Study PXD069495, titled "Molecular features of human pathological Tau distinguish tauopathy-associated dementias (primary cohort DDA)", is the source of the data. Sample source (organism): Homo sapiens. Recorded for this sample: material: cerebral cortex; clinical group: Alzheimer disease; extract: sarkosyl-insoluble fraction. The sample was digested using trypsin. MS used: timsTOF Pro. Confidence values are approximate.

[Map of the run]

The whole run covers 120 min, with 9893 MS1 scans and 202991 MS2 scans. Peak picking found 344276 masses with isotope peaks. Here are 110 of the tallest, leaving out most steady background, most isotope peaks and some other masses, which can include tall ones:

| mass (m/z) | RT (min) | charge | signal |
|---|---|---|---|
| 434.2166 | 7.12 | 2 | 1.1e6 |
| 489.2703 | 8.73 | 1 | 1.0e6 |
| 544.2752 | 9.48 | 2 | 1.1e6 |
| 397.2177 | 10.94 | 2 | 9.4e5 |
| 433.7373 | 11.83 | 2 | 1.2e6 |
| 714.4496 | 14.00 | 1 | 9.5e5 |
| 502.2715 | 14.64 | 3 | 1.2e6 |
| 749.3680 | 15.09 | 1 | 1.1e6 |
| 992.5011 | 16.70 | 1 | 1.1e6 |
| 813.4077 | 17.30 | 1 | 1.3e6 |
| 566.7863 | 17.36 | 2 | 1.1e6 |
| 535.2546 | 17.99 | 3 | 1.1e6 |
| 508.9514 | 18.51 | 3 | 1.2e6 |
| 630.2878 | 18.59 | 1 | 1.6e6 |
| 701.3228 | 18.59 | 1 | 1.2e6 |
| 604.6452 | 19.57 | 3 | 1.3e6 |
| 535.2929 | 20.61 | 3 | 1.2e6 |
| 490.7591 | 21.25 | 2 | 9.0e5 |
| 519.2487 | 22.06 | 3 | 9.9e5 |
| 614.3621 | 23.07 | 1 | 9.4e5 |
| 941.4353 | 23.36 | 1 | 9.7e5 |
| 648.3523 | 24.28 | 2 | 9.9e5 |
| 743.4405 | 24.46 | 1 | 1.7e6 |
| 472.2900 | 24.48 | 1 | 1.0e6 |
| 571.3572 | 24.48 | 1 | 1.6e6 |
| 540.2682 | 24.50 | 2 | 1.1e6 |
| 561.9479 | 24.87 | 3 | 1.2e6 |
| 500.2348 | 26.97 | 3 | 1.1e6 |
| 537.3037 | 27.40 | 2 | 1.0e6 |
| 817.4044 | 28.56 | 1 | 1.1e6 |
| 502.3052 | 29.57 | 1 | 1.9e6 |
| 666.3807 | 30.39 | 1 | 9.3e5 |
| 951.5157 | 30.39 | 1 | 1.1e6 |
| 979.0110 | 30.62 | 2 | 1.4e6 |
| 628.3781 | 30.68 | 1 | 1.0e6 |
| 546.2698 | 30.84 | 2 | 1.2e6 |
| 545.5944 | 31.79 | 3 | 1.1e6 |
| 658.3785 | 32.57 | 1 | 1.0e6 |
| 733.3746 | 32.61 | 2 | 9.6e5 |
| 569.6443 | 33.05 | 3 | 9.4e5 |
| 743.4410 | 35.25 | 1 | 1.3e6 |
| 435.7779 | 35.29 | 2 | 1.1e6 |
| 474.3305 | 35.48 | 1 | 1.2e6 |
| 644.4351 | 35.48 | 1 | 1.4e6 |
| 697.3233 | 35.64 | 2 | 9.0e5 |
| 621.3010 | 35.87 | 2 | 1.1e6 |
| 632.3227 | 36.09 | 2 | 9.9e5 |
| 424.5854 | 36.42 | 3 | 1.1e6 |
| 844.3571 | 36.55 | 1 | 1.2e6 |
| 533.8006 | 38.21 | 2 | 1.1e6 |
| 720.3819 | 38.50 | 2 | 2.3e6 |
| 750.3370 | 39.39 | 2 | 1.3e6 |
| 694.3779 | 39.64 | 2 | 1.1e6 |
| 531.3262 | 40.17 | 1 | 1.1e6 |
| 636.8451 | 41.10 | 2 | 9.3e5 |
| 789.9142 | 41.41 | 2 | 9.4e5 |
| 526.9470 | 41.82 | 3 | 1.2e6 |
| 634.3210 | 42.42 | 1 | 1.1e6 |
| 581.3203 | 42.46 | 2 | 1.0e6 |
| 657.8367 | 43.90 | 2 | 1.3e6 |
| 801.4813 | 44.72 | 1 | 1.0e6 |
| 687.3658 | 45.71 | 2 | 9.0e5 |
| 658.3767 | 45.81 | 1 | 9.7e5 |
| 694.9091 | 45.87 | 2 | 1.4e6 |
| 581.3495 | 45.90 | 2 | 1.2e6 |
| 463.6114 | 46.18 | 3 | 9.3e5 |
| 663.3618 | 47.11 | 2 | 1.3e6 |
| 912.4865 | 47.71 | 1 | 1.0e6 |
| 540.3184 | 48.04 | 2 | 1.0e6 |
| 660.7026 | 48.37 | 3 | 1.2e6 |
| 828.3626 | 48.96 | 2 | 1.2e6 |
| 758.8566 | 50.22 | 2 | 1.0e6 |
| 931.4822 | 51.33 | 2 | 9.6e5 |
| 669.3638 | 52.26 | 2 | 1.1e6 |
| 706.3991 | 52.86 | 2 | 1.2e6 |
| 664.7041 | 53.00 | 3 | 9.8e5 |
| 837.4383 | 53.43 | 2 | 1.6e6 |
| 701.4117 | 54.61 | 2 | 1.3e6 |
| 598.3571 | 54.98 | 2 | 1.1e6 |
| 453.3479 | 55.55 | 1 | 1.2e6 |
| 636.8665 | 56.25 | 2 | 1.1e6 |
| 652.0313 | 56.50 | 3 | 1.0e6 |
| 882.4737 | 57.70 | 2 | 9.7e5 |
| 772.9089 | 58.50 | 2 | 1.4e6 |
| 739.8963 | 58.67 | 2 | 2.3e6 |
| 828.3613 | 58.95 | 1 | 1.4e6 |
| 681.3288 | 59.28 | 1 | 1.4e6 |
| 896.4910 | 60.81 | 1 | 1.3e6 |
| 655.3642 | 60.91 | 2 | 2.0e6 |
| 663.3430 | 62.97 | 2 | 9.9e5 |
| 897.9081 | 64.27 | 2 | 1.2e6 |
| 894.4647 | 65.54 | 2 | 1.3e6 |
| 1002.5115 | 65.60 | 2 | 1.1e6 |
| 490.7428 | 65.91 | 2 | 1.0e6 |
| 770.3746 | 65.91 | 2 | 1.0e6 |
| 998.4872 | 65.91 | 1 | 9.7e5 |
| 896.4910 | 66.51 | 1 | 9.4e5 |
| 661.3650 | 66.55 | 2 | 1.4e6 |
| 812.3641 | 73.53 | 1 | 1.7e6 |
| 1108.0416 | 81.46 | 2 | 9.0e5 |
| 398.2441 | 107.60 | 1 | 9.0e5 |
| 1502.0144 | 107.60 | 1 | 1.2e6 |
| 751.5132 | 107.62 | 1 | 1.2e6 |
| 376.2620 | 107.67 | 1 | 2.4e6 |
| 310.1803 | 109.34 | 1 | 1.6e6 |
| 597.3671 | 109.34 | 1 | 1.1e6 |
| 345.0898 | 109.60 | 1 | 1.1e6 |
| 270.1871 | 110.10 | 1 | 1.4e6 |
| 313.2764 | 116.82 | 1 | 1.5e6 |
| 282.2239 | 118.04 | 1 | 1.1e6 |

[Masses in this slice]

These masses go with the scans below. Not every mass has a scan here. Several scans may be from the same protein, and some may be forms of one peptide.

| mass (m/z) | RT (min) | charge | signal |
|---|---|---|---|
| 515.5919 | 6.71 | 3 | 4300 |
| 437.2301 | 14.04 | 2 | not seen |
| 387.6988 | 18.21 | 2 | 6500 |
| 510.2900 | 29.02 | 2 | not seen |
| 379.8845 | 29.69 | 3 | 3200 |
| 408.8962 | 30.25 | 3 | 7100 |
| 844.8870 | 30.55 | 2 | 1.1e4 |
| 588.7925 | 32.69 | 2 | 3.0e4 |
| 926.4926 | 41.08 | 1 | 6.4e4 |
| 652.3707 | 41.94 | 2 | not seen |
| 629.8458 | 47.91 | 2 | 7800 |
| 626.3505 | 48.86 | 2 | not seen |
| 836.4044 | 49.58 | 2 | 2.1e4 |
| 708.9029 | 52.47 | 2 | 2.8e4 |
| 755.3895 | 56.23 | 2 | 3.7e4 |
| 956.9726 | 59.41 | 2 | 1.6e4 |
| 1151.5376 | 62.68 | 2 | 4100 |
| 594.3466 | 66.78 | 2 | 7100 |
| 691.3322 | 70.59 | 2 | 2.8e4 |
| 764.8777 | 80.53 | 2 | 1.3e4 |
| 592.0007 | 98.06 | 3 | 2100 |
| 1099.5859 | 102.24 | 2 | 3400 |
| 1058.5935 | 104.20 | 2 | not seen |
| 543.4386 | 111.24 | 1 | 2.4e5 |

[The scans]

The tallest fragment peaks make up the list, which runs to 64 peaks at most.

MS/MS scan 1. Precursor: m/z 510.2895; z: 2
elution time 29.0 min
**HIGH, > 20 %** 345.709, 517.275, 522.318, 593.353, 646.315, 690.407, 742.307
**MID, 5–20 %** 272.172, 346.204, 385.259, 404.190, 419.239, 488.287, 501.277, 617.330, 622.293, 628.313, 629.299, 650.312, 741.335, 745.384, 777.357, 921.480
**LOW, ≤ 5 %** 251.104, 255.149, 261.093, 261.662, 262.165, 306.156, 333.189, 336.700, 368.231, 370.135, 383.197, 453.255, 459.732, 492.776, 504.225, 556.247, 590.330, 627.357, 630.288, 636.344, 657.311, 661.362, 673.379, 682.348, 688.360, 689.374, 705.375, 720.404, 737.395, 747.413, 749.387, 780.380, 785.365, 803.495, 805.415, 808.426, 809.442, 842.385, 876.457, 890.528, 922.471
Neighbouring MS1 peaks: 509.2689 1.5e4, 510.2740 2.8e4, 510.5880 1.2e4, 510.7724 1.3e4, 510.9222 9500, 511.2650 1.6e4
Best candidate: ESLPAHLPR - almost certain
From: Oligodendrocyte-myelin glycoprotein (OMG, P23515)
Fragment ions: 690.407 (y6) | 522.318 (y4) | 593.353 (y5) | 345.709 (y6++) | 385.259 (y3) | 272.172 (y2) | 306.156 (internal PAH) | 890.528 (y8) | 803.495 (y7) | 255.149 (y2-NH3) | 673.379 (y6-NH3) | 368.231 (y3-NH3) | 261.662 (y4++)

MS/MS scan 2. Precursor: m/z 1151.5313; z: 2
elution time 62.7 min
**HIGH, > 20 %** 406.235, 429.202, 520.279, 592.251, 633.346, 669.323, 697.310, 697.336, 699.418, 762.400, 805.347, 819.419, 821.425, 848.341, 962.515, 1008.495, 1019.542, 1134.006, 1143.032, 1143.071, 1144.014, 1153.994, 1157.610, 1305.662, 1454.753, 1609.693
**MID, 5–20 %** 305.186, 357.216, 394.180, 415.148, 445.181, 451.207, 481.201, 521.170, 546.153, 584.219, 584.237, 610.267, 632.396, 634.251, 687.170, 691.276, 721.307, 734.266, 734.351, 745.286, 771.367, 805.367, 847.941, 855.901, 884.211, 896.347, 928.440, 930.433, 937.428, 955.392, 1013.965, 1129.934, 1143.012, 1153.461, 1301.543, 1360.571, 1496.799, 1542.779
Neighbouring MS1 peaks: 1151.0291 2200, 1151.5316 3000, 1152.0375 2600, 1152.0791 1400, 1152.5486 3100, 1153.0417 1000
Best candidate: DEAIYEC[Propionamide]TATNSLGEINTSAK with an M+1 precursor - about even; or DEAIYEC[Propionamide]TATN[Deamidated]SLGEINTSAK - less likely
From: Receptor-type tyrosine-protein phosphatase F (PTPRF, P10586), if the peptide is right
Fragment ions for the first candidate: 429.202 (b4) | 633.346 (y6) | 819.419 (y8) | 406.235 (y4) | 592.251 (b5) | 1019.542 (y10) | 520.279 (y5) | 762.400 (y7) | 1305.662 (y13) | 305.186 (y3) | 721.307 (b6) | 928.440 (y17-NH3++)

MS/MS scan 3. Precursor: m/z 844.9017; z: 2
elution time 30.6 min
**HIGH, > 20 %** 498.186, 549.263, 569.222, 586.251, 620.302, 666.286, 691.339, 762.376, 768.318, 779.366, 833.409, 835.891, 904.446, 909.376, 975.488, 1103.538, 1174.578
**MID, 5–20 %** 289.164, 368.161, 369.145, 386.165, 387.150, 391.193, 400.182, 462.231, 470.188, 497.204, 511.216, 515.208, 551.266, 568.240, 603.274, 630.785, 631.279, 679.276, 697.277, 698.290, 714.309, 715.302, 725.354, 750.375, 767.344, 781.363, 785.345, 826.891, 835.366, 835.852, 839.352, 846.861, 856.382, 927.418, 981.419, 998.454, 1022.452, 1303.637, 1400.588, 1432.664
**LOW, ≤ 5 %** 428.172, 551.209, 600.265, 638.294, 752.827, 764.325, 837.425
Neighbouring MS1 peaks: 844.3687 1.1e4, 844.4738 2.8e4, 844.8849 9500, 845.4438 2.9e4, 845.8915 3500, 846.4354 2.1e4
Best candidate: QQEEAQAAAAAASAESR - almost certain
From: Sodium channel protein type 2 subunit alpha (SCN2A, Q99250)
Fragment ions: 835.891 (prec-H2O++) | 833.409 (y9) | 762.376 (y8) | 975.488 (y11) | 904.446 (y10) | 620.302 (y6) | 691.339 (y7) | 549.263 (y5) | 768.318 (b7-NH3) | 569.222 (b5-NH3) | 498.186 (b4-NH3) | 586.251 (b5) | 1103.538 (y12) | 1174.578 (y13) | 839.352 (b8-NH3) | 714.309 (b6) | 785.345 (b7) | 369.145 (b3-NH3) | 927.418 (b9) | 697.277 (b6-NH3) | 1432.664 (y15) | 856.382 (b8) | 391.193 (y3) | 998.454 (b10) | 462.231 (y4) | 497.204 (b4-H2O) | 515.208 (b4) | 568.240 (b5-H2O) | 981.419 (b10-NH3) | 386.165 (b3) | 767.344 (b7-H2O) | 387.150 (internal QEE) | 1303.637 (y14) | 603.274 (y6-NH3) | 368.161 (b3-H2O) | 400.182 (internal EAQA)

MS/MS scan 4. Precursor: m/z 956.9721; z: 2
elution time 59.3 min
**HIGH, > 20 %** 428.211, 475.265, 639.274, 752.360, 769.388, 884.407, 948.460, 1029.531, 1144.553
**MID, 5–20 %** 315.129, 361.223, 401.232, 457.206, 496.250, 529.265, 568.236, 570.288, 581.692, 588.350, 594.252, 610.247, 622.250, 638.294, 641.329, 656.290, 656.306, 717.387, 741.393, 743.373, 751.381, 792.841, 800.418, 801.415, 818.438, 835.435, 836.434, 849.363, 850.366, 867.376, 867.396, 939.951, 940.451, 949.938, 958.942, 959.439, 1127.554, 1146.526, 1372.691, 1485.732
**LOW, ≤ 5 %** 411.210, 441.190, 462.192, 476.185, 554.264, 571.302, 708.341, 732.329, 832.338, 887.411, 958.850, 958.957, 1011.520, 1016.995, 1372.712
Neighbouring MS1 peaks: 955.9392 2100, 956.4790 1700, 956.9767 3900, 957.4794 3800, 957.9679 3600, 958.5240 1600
Best candidate: ENALNNLDPNTELNVSR - almost certain
From: Dystrobrevin alpha (DTNA, Q9Y4J8)
Fragment ions: 1029.531 (y9) | 1144.553 (y10) | 884.407 (b8) | 475.265 (y4) | 752.360 (b7-NH3) | 769.388 (b7) | 639.274 (b6-NH3) | 428.211 (b4) | 948.460 (prec-NH3++) | 1485.732 (y13) | 656.306 (b6) | 717.387 (y6) | 315.129 (b3) | 588.350 (y5) | 867.376 (b8-NH3) | 751.381 (b7-H2O) | 361.223 (y3) | 801.415 (y7-NH3) | 457.206 (internal NNLD) | 638.294 (b6-H2O) | 743.373 (y13++) | 835.435 (y15++) | 818.438 (y7) | 1127.554 (y10-NH3) | 741.393 (a7) | 800.418 (y7-H2O) | 1011.520 (y9-H2O)

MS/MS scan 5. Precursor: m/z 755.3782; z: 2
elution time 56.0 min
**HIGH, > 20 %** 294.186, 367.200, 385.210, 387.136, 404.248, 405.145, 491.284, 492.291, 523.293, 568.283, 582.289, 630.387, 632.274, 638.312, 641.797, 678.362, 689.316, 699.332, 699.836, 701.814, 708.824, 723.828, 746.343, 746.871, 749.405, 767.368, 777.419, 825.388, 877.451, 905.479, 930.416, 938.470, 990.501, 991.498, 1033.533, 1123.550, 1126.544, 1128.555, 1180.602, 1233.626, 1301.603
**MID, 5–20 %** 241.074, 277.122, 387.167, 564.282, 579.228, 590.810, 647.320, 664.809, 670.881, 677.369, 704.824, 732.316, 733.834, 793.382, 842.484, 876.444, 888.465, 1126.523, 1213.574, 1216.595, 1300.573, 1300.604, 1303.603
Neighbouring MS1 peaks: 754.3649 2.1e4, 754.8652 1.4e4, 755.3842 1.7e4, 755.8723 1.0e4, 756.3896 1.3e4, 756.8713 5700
Best candidate: EAEFQQM[Oxidation]LEQLK - about even; or EAEFQQM[Oxidation]IEQLK - less likely
From: Sodium channel protein type 2 subunit alpha (SCN2A, Q99250) (or a close relative)
Fragment ions for the first candidate: 1033.533 (y8) | 905.479 (y7) | 582.289 (y9-NH3++) | 1180.602 (y9) | 630.387 (y5) | 777.419 (y6) | 888.465 (y7-NH3) | 590.810 (y9++)
Probable second peptide in the scan: LPSSPVYEDAASFK (2+), giving 385.210 (b4) | 523.293 (y5) | 638.312 (y6) | 1126.544 (y10) | 1213.574 (y11) | 1300.604 (y12)

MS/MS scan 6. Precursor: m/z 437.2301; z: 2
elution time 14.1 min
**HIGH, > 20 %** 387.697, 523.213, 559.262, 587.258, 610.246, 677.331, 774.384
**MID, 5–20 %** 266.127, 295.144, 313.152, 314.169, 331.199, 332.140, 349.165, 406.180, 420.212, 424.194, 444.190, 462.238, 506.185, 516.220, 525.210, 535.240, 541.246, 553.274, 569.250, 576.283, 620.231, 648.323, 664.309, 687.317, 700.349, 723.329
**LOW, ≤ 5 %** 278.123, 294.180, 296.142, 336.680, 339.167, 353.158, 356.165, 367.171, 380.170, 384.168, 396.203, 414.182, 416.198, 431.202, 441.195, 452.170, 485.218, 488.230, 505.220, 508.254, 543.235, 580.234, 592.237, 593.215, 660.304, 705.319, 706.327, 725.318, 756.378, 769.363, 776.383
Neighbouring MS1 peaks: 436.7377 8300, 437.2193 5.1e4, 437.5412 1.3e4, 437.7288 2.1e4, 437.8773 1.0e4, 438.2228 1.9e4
Best candidate: VPTNMPSK - almost certain
From: Oligodendrocyte-myelin glycoprotein (OMG, P23515)
Fragment ions: 677.331 (y6) | 774.384 (y7) | 387.697 (y7++) | 331.199 (y3) | 576.283 (y5) | 462.238 (y4) | 541.246 (internal PTNMP) | 314.169 (y3-NH3) | 444.190 (internal PTNM) | 313.152 (internal PTN) | 756.378 (y7-H2O) | 339.167 (y6++) | 660.304 (y6-NH3)

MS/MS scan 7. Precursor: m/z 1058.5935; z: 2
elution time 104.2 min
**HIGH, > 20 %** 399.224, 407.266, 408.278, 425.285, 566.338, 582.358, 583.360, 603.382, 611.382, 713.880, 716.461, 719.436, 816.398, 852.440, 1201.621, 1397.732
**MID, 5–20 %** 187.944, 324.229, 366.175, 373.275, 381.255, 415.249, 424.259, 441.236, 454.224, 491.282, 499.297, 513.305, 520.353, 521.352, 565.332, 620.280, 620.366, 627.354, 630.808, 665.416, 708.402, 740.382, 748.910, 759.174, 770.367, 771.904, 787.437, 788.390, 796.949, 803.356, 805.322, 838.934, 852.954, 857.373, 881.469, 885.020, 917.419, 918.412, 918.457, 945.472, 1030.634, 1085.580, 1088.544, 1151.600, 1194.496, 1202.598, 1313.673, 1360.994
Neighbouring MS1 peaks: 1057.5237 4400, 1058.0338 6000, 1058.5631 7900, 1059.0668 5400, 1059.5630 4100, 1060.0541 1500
Best candidate: GAILNISSGSGMLPVPLLTIY - about even
From: Very-long-chain 3-oxoacyl-CoA reductase (HSD17B12, Q53GQ0), if the peptide is right
Fragment ions: 719.436 (y6) | 1201.621 (b13) | 582.358 (b6) | 1397.732 (b15) | 1088.544 (b12) | 565.332 (b6-NH3) | 491.282 (y4-H2O)

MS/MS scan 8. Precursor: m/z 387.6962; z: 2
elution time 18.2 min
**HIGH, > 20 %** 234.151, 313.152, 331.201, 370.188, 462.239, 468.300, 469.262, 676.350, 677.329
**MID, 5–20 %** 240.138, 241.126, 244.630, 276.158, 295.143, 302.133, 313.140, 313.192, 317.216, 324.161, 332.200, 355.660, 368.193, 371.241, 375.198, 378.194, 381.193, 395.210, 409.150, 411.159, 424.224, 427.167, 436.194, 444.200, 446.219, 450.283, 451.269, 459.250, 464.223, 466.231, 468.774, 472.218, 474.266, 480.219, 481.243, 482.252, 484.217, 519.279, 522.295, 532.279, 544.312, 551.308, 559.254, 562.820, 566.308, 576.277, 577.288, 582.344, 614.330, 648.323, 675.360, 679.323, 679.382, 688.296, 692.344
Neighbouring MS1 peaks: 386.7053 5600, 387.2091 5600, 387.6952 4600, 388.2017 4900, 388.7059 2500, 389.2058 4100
Compared with scan 6, this peptide measures about 99.07 Da lighter. The peaks in common include that scan's y3, y4, y5 and y6.
Best candidate: PTNMPSK - highly likely
From: Oligodendrocyte-myelin glycoprotein (OMG, P23515)
Fragment ions: 331.201 (y3) | 677.329 (y6) | 313.152 (b3) | 462.239 (y4) | 576.277 (y5) | 313.192 (y3-H2O) | 295.143 (b3-H2O) | 559.254 (y5-NH3) | 444.200 (b4) | 427.167 (b4-NH3)

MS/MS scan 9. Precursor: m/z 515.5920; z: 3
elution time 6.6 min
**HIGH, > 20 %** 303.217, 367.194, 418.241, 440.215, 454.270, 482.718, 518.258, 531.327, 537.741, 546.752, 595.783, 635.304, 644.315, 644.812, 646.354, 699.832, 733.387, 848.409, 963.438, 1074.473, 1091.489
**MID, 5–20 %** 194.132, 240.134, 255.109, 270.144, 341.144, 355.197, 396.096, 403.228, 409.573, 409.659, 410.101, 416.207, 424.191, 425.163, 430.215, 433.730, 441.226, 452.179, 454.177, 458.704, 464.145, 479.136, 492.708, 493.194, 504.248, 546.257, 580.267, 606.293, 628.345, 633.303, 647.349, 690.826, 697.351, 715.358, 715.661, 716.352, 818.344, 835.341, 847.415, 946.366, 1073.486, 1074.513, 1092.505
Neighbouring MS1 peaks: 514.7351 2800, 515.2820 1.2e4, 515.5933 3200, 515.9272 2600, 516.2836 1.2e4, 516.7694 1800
Best candidate: KEPVQDDSDLDRK - almost certain
From: Cytoplasmic dynein 1 intermediate chain 1 (DYNC1I1, O14576)
Fragment ions: 963.438 (y8) | 733.387 (y6) | 531.327 (y4) | 644.812 (y11++ isotope) | 644.315 (y11++) | 646.354 (y5) | 1091.489 (y9) | 454.270 (b4) | 699.832 (b12++) | 848.409 (y7) | 595.783 (y10++) | 418.241 (y3) | 1074.473 (y9-NH3) | 367.194 (y6++) | 635.304 (y11-H2O++) | 303.217 (y2) | 537.741 (y9-NH3++) | 440.215 (internal PVQD) | 240.134 (b2-H2O) | 546.257 (y9++) | 1073.486 (y9-H2O) | 697.351 (b6) | 355.197 (b3) | 628.345 (y5-H2O) | 716.352 (y6-NH3) | 690.826 (b12-H2O++)

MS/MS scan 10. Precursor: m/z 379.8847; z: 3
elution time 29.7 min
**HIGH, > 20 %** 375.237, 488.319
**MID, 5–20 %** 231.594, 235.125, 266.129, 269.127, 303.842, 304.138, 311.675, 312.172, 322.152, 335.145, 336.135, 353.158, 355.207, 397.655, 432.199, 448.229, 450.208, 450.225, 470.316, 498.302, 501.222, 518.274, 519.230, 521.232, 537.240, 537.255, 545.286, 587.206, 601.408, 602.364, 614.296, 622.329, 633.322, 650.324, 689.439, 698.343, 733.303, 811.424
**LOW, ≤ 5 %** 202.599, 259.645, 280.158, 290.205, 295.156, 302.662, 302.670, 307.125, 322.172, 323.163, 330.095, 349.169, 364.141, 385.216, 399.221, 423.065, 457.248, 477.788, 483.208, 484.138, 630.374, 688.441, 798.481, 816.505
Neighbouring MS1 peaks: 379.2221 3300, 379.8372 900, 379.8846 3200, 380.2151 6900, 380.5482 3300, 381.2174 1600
Best candidate: SPHQSLLSIR - almost certain
From: Sodium channel protein type 2 subunit alpha (SCN2A, Q99250) (or a close relative)
Fragment ions: 375.237 (y3) | 488.319 (y4) | 537.240 (b5) | 650.324 (b6) | 622.329 (a6) | 304.138 (b3-H2O) | 322.152 (b3) | 519.230 (b5-H2O) | 450.208 (b4) | 353.158 (internal HQS) | 601.408 (y5) | 432.199 (b4-H2O) | 269.127 (b5++) | 470.316 (y4-H2O) | 816.505 (y7) | 798.481 (y7-H2O) | 688.441 (y6)

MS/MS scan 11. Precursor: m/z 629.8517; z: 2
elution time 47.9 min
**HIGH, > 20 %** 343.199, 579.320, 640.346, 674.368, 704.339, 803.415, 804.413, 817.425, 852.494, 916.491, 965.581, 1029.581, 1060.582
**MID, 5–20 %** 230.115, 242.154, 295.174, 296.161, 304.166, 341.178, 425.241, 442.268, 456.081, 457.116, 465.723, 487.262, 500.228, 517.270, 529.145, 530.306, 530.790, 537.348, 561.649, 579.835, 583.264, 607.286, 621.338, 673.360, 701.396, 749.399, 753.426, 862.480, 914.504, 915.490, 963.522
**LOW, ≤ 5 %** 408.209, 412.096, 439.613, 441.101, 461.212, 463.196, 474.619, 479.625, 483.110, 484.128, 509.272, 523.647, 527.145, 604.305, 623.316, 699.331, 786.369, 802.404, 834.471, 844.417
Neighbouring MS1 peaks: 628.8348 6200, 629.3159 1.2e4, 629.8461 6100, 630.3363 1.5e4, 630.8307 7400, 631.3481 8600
Best candidate: TQLVLPGM[Oxidation]VER - more likely than not; or TQLVLP[Oxidation]GMVER - less likely
From: Very-long-chain 3-oxoacyl-CoA reductase (HSD17B12, Q53GQ0)
Fragment ions for the first candidate: 704.339 (y6) | 916.491 (y8) | 817.425 (y7) | 640.346 (y6-CH4SO) | 1029.581 (y9) | 343.199 (b3) | 965.581 (y9-CH4SO) | 579.320 (y10++) | 852.494 (y8-CH4SO) | 442.268 (b4) | 753.426 (y7-CH4SO) | 230.115 (b2) | 621.338 (prec-NH3++) | 425.241 (b4-NH3) | 607.286 (y5) | 537.348 (b5-H2O) | 304.166 (y2)

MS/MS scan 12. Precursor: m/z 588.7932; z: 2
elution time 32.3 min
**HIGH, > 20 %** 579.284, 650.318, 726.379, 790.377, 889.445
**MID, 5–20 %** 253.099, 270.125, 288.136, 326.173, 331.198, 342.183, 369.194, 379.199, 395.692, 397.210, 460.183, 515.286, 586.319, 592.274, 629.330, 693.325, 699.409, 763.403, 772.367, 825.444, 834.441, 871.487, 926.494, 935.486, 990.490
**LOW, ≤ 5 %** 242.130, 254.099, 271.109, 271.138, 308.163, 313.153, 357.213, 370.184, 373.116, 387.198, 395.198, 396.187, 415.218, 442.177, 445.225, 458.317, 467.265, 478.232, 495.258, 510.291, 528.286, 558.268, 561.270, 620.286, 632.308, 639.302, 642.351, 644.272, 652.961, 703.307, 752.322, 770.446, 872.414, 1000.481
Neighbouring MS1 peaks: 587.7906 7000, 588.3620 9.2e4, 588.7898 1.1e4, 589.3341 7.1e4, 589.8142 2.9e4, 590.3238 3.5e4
Best candidate: WTVPTNM[Oxidation]PSK - almost certain
From: Oligodendrocyte-myelin glycoprotein (OMG, P23515)
Fragment ions: 790.377 (y7) | 726.379 (y7-CH4SO) | 889.445 (y8) | 270.125 (b2-H2O) | 825.444 (y8-CH4SO) | 693.325 (y6) | 369.194 (b3-H2O) | 990.490 (y9) | 288.136 (b2) | 395.692 (y7++) | 460.183 (internal PTNM[Oxidation]) | 926.494 (y9-CH4SO) | 592.274 (y5) | 772.367 (y7-H2O) | 331.198 (y3) | 313.153 (internal PTN) | 445.225 (y8++) | 478.232 (y4) | 644.272 (internal PTNM[Oxidation]PS) | 387.198 (b3) | 872.414 (y8-NH3)

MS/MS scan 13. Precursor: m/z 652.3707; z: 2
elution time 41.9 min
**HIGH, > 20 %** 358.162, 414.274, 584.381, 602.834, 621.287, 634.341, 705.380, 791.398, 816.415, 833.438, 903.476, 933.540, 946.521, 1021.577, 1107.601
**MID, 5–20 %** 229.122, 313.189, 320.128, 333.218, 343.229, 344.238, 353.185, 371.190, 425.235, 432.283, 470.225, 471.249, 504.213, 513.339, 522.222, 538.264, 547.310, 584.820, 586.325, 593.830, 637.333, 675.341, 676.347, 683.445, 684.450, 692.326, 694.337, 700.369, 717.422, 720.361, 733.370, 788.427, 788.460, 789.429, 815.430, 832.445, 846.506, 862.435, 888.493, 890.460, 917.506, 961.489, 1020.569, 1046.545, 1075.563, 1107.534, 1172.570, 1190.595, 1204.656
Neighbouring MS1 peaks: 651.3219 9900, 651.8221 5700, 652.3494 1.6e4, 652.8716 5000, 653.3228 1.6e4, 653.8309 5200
Best candidate: VPSSSYVAVAPVK - almost certain
From: Isoform XA of Plasma membrane calcium-transporting ATPase 4 (ATP2B4, P23634-2) (or a close relative)
Fragment ions: 602.834 (y12++) | 1107.601 (y11) | 414.274 (y4) | 584.381 (y6) | 933.540 (y9) | 621.287 (b6) | 791.398 (b8) | 1021.577 (y10 isotope) | 1020.569 (y10) | 343.229 (y3) | 683.445 (y7) | 846.506 (y8) | 961.489 (b10) | 720.361 (b7) | 1204.656 (y12) | 353.185 (b4-H2O) | 522.222 (internal PSSSY) | 890.460 (b9) | 513.339 (y5) | 593.830 (y12-H2O++) | 371.190 (b4)

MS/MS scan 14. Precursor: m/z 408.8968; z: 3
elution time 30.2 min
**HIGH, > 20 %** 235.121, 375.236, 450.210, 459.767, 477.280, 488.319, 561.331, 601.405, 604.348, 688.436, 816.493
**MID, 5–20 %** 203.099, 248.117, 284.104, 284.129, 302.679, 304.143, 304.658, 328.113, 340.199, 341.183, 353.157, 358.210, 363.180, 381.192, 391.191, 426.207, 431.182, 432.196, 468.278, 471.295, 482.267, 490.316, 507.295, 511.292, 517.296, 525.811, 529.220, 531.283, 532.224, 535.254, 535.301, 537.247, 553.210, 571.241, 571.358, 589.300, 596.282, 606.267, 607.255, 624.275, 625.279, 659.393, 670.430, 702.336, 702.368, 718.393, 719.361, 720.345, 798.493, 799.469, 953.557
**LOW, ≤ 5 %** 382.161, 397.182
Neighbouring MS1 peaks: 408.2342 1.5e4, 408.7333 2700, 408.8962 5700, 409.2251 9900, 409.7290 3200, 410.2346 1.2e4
Against scan 10, the neutral mass is about 87.04 Da heavier. The peaks in common include scan 10's y3, y4, y5, y6 and y7. Shifted by that mass: scan 10's b4 to 537.247 (b5 here), b5 to 624.275 (b6 here).
Best candidate: SSPHQSLLSIR - almost certain
From: Sodium channel protein type 2 subunit alpha (SCN2A, Q99250) (or a close relative)
Fragment ions: 816.493 (y7) | 488.319 (y4) | 688.436 (y6) | 375.236 (y3) | 477.280 (y8++) | 235.121 (internal PH) | 601.405 (y5) | 450.210 (internal SPHQ) | 799.469 (y7-NH3) | 537.247 (b5) | 363.180 (internal PHQ) | 624.275 (b6) | 607.255 (b6-NH3) | 798.493 (y7-H2O) | 953.557 (y8) | 606.267 (b6-H2O) | 471.295 (y4-NH3) | 517.296 (y9-NH3++) | 670.430 (y6-H2O) | 358.210 (y3-NH3) | 353.157 (internal HQS) | 468.278 (y8-H2O++) | 525.811 (y9++) | 596.282 (a6)

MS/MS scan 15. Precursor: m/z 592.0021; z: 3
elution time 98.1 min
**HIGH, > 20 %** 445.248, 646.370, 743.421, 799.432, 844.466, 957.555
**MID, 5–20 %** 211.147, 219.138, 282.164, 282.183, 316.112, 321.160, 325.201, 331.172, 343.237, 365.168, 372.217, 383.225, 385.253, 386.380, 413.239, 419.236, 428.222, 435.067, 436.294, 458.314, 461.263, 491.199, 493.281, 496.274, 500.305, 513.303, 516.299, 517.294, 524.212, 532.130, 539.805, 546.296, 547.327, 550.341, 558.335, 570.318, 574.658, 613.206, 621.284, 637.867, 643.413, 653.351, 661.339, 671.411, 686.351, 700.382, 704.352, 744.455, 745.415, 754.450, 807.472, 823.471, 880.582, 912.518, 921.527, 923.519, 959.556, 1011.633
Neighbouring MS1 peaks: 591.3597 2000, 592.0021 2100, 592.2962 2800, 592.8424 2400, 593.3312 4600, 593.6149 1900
Best candidate: SATPALYILTPFNPIR - highly likely
From: Sodium channel protein type 2 subunit alpha (SCN2A, Q99250)
Fragment ions: 743.421 (y6) | 844.466 (y7) | 799.432 (b8-H2O) | 957.555 (y8) | 646.370 (y5) | 445.248 (internal PALY) | 372.217 (y6++) | 686.351 (b7-H2O) | 385.253 (y3) | 282.183 (internal PAL) | 671.411 (internal PALYIL) | 912.518 (b9-H2O) | 704.352 (b7) | 428.222 (b5)

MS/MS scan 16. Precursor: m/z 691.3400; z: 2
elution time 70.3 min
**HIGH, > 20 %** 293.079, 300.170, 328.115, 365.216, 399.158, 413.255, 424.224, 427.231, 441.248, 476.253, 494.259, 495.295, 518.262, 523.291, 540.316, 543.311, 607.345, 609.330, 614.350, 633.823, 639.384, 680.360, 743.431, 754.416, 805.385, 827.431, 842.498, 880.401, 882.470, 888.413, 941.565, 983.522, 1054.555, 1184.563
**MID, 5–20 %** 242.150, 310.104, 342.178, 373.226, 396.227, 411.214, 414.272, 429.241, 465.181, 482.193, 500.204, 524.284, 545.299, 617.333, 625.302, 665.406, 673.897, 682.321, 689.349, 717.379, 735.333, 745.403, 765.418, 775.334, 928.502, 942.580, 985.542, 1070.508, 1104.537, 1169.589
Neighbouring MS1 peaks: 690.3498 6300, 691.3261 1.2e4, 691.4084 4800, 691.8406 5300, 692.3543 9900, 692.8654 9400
Best candidate: DPDATQFIEFAK - almost certain
From: Sodium channel protein type 2 subunit alpha (SCN2A, Q99250)
Fragment ions: 328.115 (b3) | 494.259 (y4) | 983.522 (y8) | 882.470 (y7) | 399.158 (b4) | 754.416 (y6) | 607.345 (y5) | 1054.555 (y9) | 476.253 (y4-H2O) | 633.823 (y11++) | 365.216 (y3) | 888.413 (b8) | 518.262 (internal QFIE) | 500.204 (b5) | 482.193 (b5-H2O) | 1169.589 (y10) | 682.321 (prec-H2O++) | 775.334 (b7) | 310.104 (b3-H2O) | 625.302 (y11-NH3++)

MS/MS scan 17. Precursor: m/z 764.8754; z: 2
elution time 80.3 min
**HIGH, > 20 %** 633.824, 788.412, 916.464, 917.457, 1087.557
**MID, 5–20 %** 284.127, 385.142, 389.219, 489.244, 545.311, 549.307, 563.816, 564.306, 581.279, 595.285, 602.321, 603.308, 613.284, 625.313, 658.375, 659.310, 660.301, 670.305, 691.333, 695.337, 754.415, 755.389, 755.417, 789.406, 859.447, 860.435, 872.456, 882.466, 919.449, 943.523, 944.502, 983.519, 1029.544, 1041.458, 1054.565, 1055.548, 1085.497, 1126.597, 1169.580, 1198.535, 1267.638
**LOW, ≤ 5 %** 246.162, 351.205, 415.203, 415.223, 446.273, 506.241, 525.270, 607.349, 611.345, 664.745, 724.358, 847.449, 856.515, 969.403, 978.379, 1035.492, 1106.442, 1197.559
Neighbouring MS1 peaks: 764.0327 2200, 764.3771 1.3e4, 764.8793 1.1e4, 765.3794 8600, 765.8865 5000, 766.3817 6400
Relative to scan 16, the neutral mass is about 147.07 Da heavier. Recurring here: scan 16's y5, y6, y7, y8, y9, y10 and y11++. Shifted by that mass: scan 16's b8 to 1035.492 (b9 here).
Best candidate: FDPDATQFIEFAK - almost certain
From: Sodium channel protein type 2 subunit alpha (SCN2A, Q99250)
Fragment ions: 633.824 (y11++) | 983.519 (y8) | 882.466 (y7) | 1169.580 (y10) | 284.127 (internal PDA) | 389.219 (internal QFI) | 660.301 (internal PDATQF) | 754.415 (y6) | 1054.565 (y9) | 625.313 (y11-NH3++) | 691.333 (y12++) | 1035.492 (b9) | 607.349 (y5)

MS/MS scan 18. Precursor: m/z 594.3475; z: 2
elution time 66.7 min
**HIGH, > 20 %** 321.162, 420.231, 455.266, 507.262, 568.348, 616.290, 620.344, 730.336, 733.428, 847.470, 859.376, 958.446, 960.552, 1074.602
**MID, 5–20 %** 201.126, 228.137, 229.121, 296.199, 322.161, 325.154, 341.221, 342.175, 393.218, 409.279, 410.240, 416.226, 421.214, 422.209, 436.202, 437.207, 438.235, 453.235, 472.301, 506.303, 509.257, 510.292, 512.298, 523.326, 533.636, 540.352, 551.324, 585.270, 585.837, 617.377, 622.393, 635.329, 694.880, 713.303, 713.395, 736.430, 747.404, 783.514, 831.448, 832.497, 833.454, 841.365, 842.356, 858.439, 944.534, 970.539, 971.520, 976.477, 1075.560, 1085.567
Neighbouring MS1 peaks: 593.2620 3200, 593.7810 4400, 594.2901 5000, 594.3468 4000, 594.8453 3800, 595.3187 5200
Best candidate: ININILSVC[Propionamide]K - almost certain
From: Very-long-chain 3-oxoacyl-CoA reductase (HSD17B12, Q53GQ0)
Fragment ions: 847.470 (y7) | 620.344 (y5) | 960.552 (y8) | 507.262 (y4) | 321.162 (y2) | 733.428 (y6) | 1074.602 (y9) | 420.231 (y3) | 455.266 (b4) | 568.348 (b5) | 228.137 (b2) | 341.221 (b3) | 438.235 (b4-NH3) | 551.324 (b5-NH3) | 585.837 (prec-NH3++) | 540.352 (a5) | 201.126 (internal LS)

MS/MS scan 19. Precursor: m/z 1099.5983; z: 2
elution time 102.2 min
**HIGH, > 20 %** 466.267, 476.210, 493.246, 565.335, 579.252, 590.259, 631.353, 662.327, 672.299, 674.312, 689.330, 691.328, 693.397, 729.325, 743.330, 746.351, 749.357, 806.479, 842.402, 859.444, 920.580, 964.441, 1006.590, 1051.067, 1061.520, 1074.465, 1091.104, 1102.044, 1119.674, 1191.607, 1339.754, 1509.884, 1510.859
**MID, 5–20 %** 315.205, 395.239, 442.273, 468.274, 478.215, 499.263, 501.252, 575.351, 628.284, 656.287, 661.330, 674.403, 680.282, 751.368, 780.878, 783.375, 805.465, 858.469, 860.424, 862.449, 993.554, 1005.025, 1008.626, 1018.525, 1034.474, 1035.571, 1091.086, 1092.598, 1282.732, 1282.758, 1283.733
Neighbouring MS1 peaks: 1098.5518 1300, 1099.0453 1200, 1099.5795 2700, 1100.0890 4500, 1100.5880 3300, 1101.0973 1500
Best candidate: VNFDNVGLGYLSLLQVATFK - almost certain
From: Sodium channel protein type 2 subunit alpha (SCN2A, Q99250) (or a close relative)
Fragment ions: 689.330 (b6) | 672.299 (b6-NH3) | 590.259 (b5) | 1006.590 (y9) | 729.325 (b7-NH3) | 466.267 (y4) | 1339.754 (y12) | 806.479 (y7) | 1119.674 (y10) | 842.402 (b8-NH3) | 565.335 (y5) | 693.397 (y6) | 746.351 (b7) | 859.444 (b8) | 476.210 (b4) | 1061.520 (b10-H2O) | 1509.884 (y14) | 1283.733 (y11 isotope) | 1282.732 (y11) | 1091.086 (prec-NH3++) | 661.330 (a6)

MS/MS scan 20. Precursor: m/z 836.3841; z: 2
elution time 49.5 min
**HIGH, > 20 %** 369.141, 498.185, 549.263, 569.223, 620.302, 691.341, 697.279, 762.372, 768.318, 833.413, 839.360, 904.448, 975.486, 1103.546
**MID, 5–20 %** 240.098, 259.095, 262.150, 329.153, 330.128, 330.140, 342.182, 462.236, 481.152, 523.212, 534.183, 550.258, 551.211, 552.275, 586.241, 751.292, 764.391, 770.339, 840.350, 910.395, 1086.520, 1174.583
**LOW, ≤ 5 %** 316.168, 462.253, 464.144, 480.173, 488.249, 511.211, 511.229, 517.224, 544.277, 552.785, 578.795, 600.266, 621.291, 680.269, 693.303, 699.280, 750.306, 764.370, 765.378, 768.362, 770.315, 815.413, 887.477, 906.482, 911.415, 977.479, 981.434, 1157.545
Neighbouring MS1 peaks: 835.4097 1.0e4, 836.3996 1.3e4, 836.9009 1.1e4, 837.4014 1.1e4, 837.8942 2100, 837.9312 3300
Compared with scan 3, the neutral mass is about 17.04 Da lighter. Shared peaks include scan 3's y6, y7, y8, y9, y10, y11, y12 and y13. Moved by the same mass: scan 3's b4 to 498.185, b5 to 569.223, b6 to 697.279, b7 to 768.318, b8 to 839.360.
Best candidate: [Gln->pyro-Glu]-QQEEAQAAAAAASAESR - almost certain
From: Sodium channel protein type 2 subunit alpha (SCN2A, Q99250)
Fragment ions: 768.318 (b7) | 833.413 (y9) | 762.372 (y8) | 904.448 (y10) | 975.486 (y11) | 498.185 (b4) | 569.223 (b5) | 691.341 (y7) | 1103.546 (y12) | 369.141 (b3) | 697.279 (b6) | 549.263 (y5) | 620.302 (y6) | 839.360 (b8) | 551.211 (b5-H2O) | 330.128 (internal EEA) | 259.095 (internal EE) | 262.150 (y2) | 481.152 (b4-NH3) | 1174.583 (y13) | 1086.520 (y12-NH3) | 462.236 (y4) | 910.395 (b9) | 552.275 (y12++) | 751.292 (b7-NH3) | 240.098 (b2) | 578.795 (y13-H2O++) | 488.249 (y11++) | 815.413 (y9-H2O) | 750.306 (b7-H2O) | 1157.545 (y13-NH3) | 981.434 (b10) | 480.173 (b4-H2O)

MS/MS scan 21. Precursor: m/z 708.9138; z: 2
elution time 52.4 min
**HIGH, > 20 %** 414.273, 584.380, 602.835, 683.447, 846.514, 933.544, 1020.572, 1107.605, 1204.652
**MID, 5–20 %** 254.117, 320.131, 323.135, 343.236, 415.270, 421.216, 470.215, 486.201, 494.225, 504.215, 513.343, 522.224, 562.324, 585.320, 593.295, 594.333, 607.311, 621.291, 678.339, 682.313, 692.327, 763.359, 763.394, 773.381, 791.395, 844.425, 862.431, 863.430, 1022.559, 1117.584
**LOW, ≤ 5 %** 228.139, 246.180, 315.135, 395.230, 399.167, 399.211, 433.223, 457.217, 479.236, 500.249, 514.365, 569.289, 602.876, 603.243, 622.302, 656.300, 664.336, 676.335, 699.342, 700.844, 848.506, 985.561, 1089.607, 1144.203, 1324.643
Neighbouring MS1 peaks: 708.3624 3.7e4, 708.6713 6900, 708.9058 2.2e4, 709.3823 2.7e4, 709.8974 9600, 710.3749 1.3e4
Compared with scan 13, this peptide measures about 113.09 Da heavier. Recurring here: that scan's y6, y7, y8, y9, y10, y11, y12 and y12++.
Best candidate: LVPSSSYVAVAPVK - almost certain
From: Isoform XA of Plasma membrane calcium-transporting ATPase 4 (ATP2B4, P23634-2) (or a close relative)
Fragment ions: 602.835 (y12++) | 1107.605 (y11) | 1204.652 (y12) | 584.380 (y6) | 1020.572 (y10) | 683.447 (y7) | 414.273 (y4) | 846.514 (y8) | 933.544 (y9) | 343.236 (y3) | 522.224 (internal PSSSY) | 513.343 (y5) | 621.291 (internal PSSSYV) | 246.180 (y2) | 1089.607 (y11-H2O)

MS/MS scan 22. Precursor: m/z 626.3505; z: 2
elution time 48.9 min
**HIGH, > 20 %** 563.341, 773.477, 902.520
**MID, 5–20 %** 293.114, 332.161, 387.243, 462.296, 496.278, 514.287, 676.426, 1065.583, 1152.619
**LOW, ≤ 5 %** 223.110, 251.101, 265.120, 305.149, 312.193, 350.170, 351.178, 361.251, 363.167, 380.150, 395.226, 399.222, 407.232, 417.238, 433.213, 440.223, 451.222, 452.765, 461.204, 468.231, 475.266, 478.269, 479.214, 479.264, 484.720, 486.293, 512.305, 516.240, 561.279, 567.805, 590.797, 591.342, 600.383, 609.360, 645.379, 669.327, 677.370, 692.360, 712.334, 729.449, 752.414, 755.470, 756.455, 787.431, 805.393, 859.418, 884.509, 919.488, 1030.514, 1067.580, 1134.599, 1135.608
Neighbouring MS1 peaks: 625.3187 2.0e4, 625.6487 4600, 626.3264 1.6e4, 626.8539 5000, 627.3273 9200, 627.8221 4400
Best candidate: VSYEPITTTLK - almost certain
From: Sodium channel protein type 2 subunit alpha (SCN2A, Q99250) (or a close relative)
Fragment ions: 773.477 (y7) | 563.341 (y5) | 902.520 (y8) | 1065.583 (y9) | 1152.619 (y10) | 332.161 (b3-H2O) | 387.243 (y7++) | 676.426 (y6) | 514.287 (internal PITTT) | 293.114 (internal YE) | 462.296 (y4) | 755.470 (y7-H2O) | 884.509 (y8-H2O) | 223.110 (internal SY-CO) | 265.120 (internal YE-CO) | 451.222 (a4) | 479.214 (b4) | 461.204 (b4-H2O) | 312.193 (internal PIT) | 251.101 (internal SY) | 756.455 (y7-NH3) | 567.805 (y10-H2O++) | 1134.599 (y10-H2O) | 350.170 (b3) | 417.238 (internal ITTT)

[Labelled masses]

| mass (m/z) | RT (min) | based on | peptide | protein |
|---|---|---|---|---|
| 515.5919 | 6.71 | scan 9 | KEPVQDDSDLDRK | DYNC1I1 |
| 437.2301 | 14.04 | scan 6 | VPTNMPSK | OMG |
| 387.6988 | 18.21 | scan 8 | PTNMPSK | OMG |
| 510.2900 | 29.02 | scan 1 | ESLPAHLPR | OMG |
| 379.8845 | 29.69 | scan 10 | SPHQSLLSIR | SCN2A (or a close relative) |
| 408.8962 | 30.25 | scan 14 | SSPHQSLLSIR | SCN2A (or a close relative) |
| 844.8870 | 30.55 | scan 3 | QQEEAQAAAAAASAESR | SCN2A |
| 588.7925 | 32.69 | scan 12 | WTVPTNM[Oxidation]PSK | OMG |
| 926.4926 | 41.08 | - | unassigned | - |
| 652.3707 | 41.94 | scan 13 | VPSSSYVAVAPVK | ATP2B4 (or a close relative) |
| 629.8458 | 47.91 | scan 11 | TQLVLPGM[Oxidation]VER (site uncertain) | HSD17B12 |
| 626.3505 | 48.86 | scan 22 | VSYEPITTTLK | SCN2A (or a close relative) |
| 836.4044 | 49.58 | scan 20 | [Gln->pyro-Glu]-QQEEAQAAAAAASAESR | SCN2A |
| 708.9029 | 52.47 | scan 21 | LVPSSSYVAVAPVK | ATP2B4 (or a close relative) |
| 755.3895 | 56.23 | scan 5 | EAEFQQM[Oxidation]LEQLK (I or L uncertain) | SCN2A (or a close relative) |
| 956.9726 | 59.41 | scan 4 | ENALNNLDPNTELNVSR | DTNA |
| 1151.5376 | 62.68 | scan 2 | DEAIYEC[Propionamide]TATNSLGEINTSAK with an M+1 precursor (uncertain) | PTPRF, if the peptide is right |
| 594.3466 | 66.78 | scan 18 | ININILSVC[Propionamide]K | HSD17B12 |
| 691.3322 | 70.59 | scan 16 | DPDATQFIEFAK | SCN2A |
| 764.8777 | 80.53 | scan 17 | FDPDATQFIEFAK | SCN2A |
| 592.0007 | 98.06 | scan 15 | SATPALYILTPFNPIR | SCN2A |
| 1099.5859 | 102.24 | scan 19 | VNFDNVGLGYLSLLQVATFK | SCN2A (or a close relative) |
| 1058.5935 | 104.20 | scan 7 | GAILNISSGSGMLPVPLLTIY (uncertain) | HSD17B12, if the peptide is right |
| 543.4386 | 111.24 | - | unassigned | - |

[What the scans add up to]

- Scans 1, 6, 8 and 12: 4 peptides of Oligodendrocyte-myelin glycoprotein (OMG, P23515). These scans cover residues 91-99 and 159-168 of its 440 residues.
- Scans 3, 5, 10, 14, 15, 16, 17, 19, 20 and 22: 9 peptides of Sodium channel protein type 2 subunit alpha (SCN2A, Q99250). These scans cover residues 104-119, 443-454, 456-472, 553-563, 1403-1422, 1805-1817 and 1891-1901 of its 2005 residues. 5 of the peptides could also come from a close relative.
- Scans 11 and 18: 2 peptides of Very-long-chain 3-oxoacyl-CoA reductase (HSD17B12, Q53GQ0). These scans cover residues 158-167 and 169-179 of its 312 residues. Scan 7 may belong here too.
- Scans 13 and 21: 2 peptides of Isoform XA of Plasma membrane calcium-transporting ATPase 4 (ATP2B4, P23634-2). These scans cover residues 1133-1146 of its 1170 residues. Each could also come from a close relative.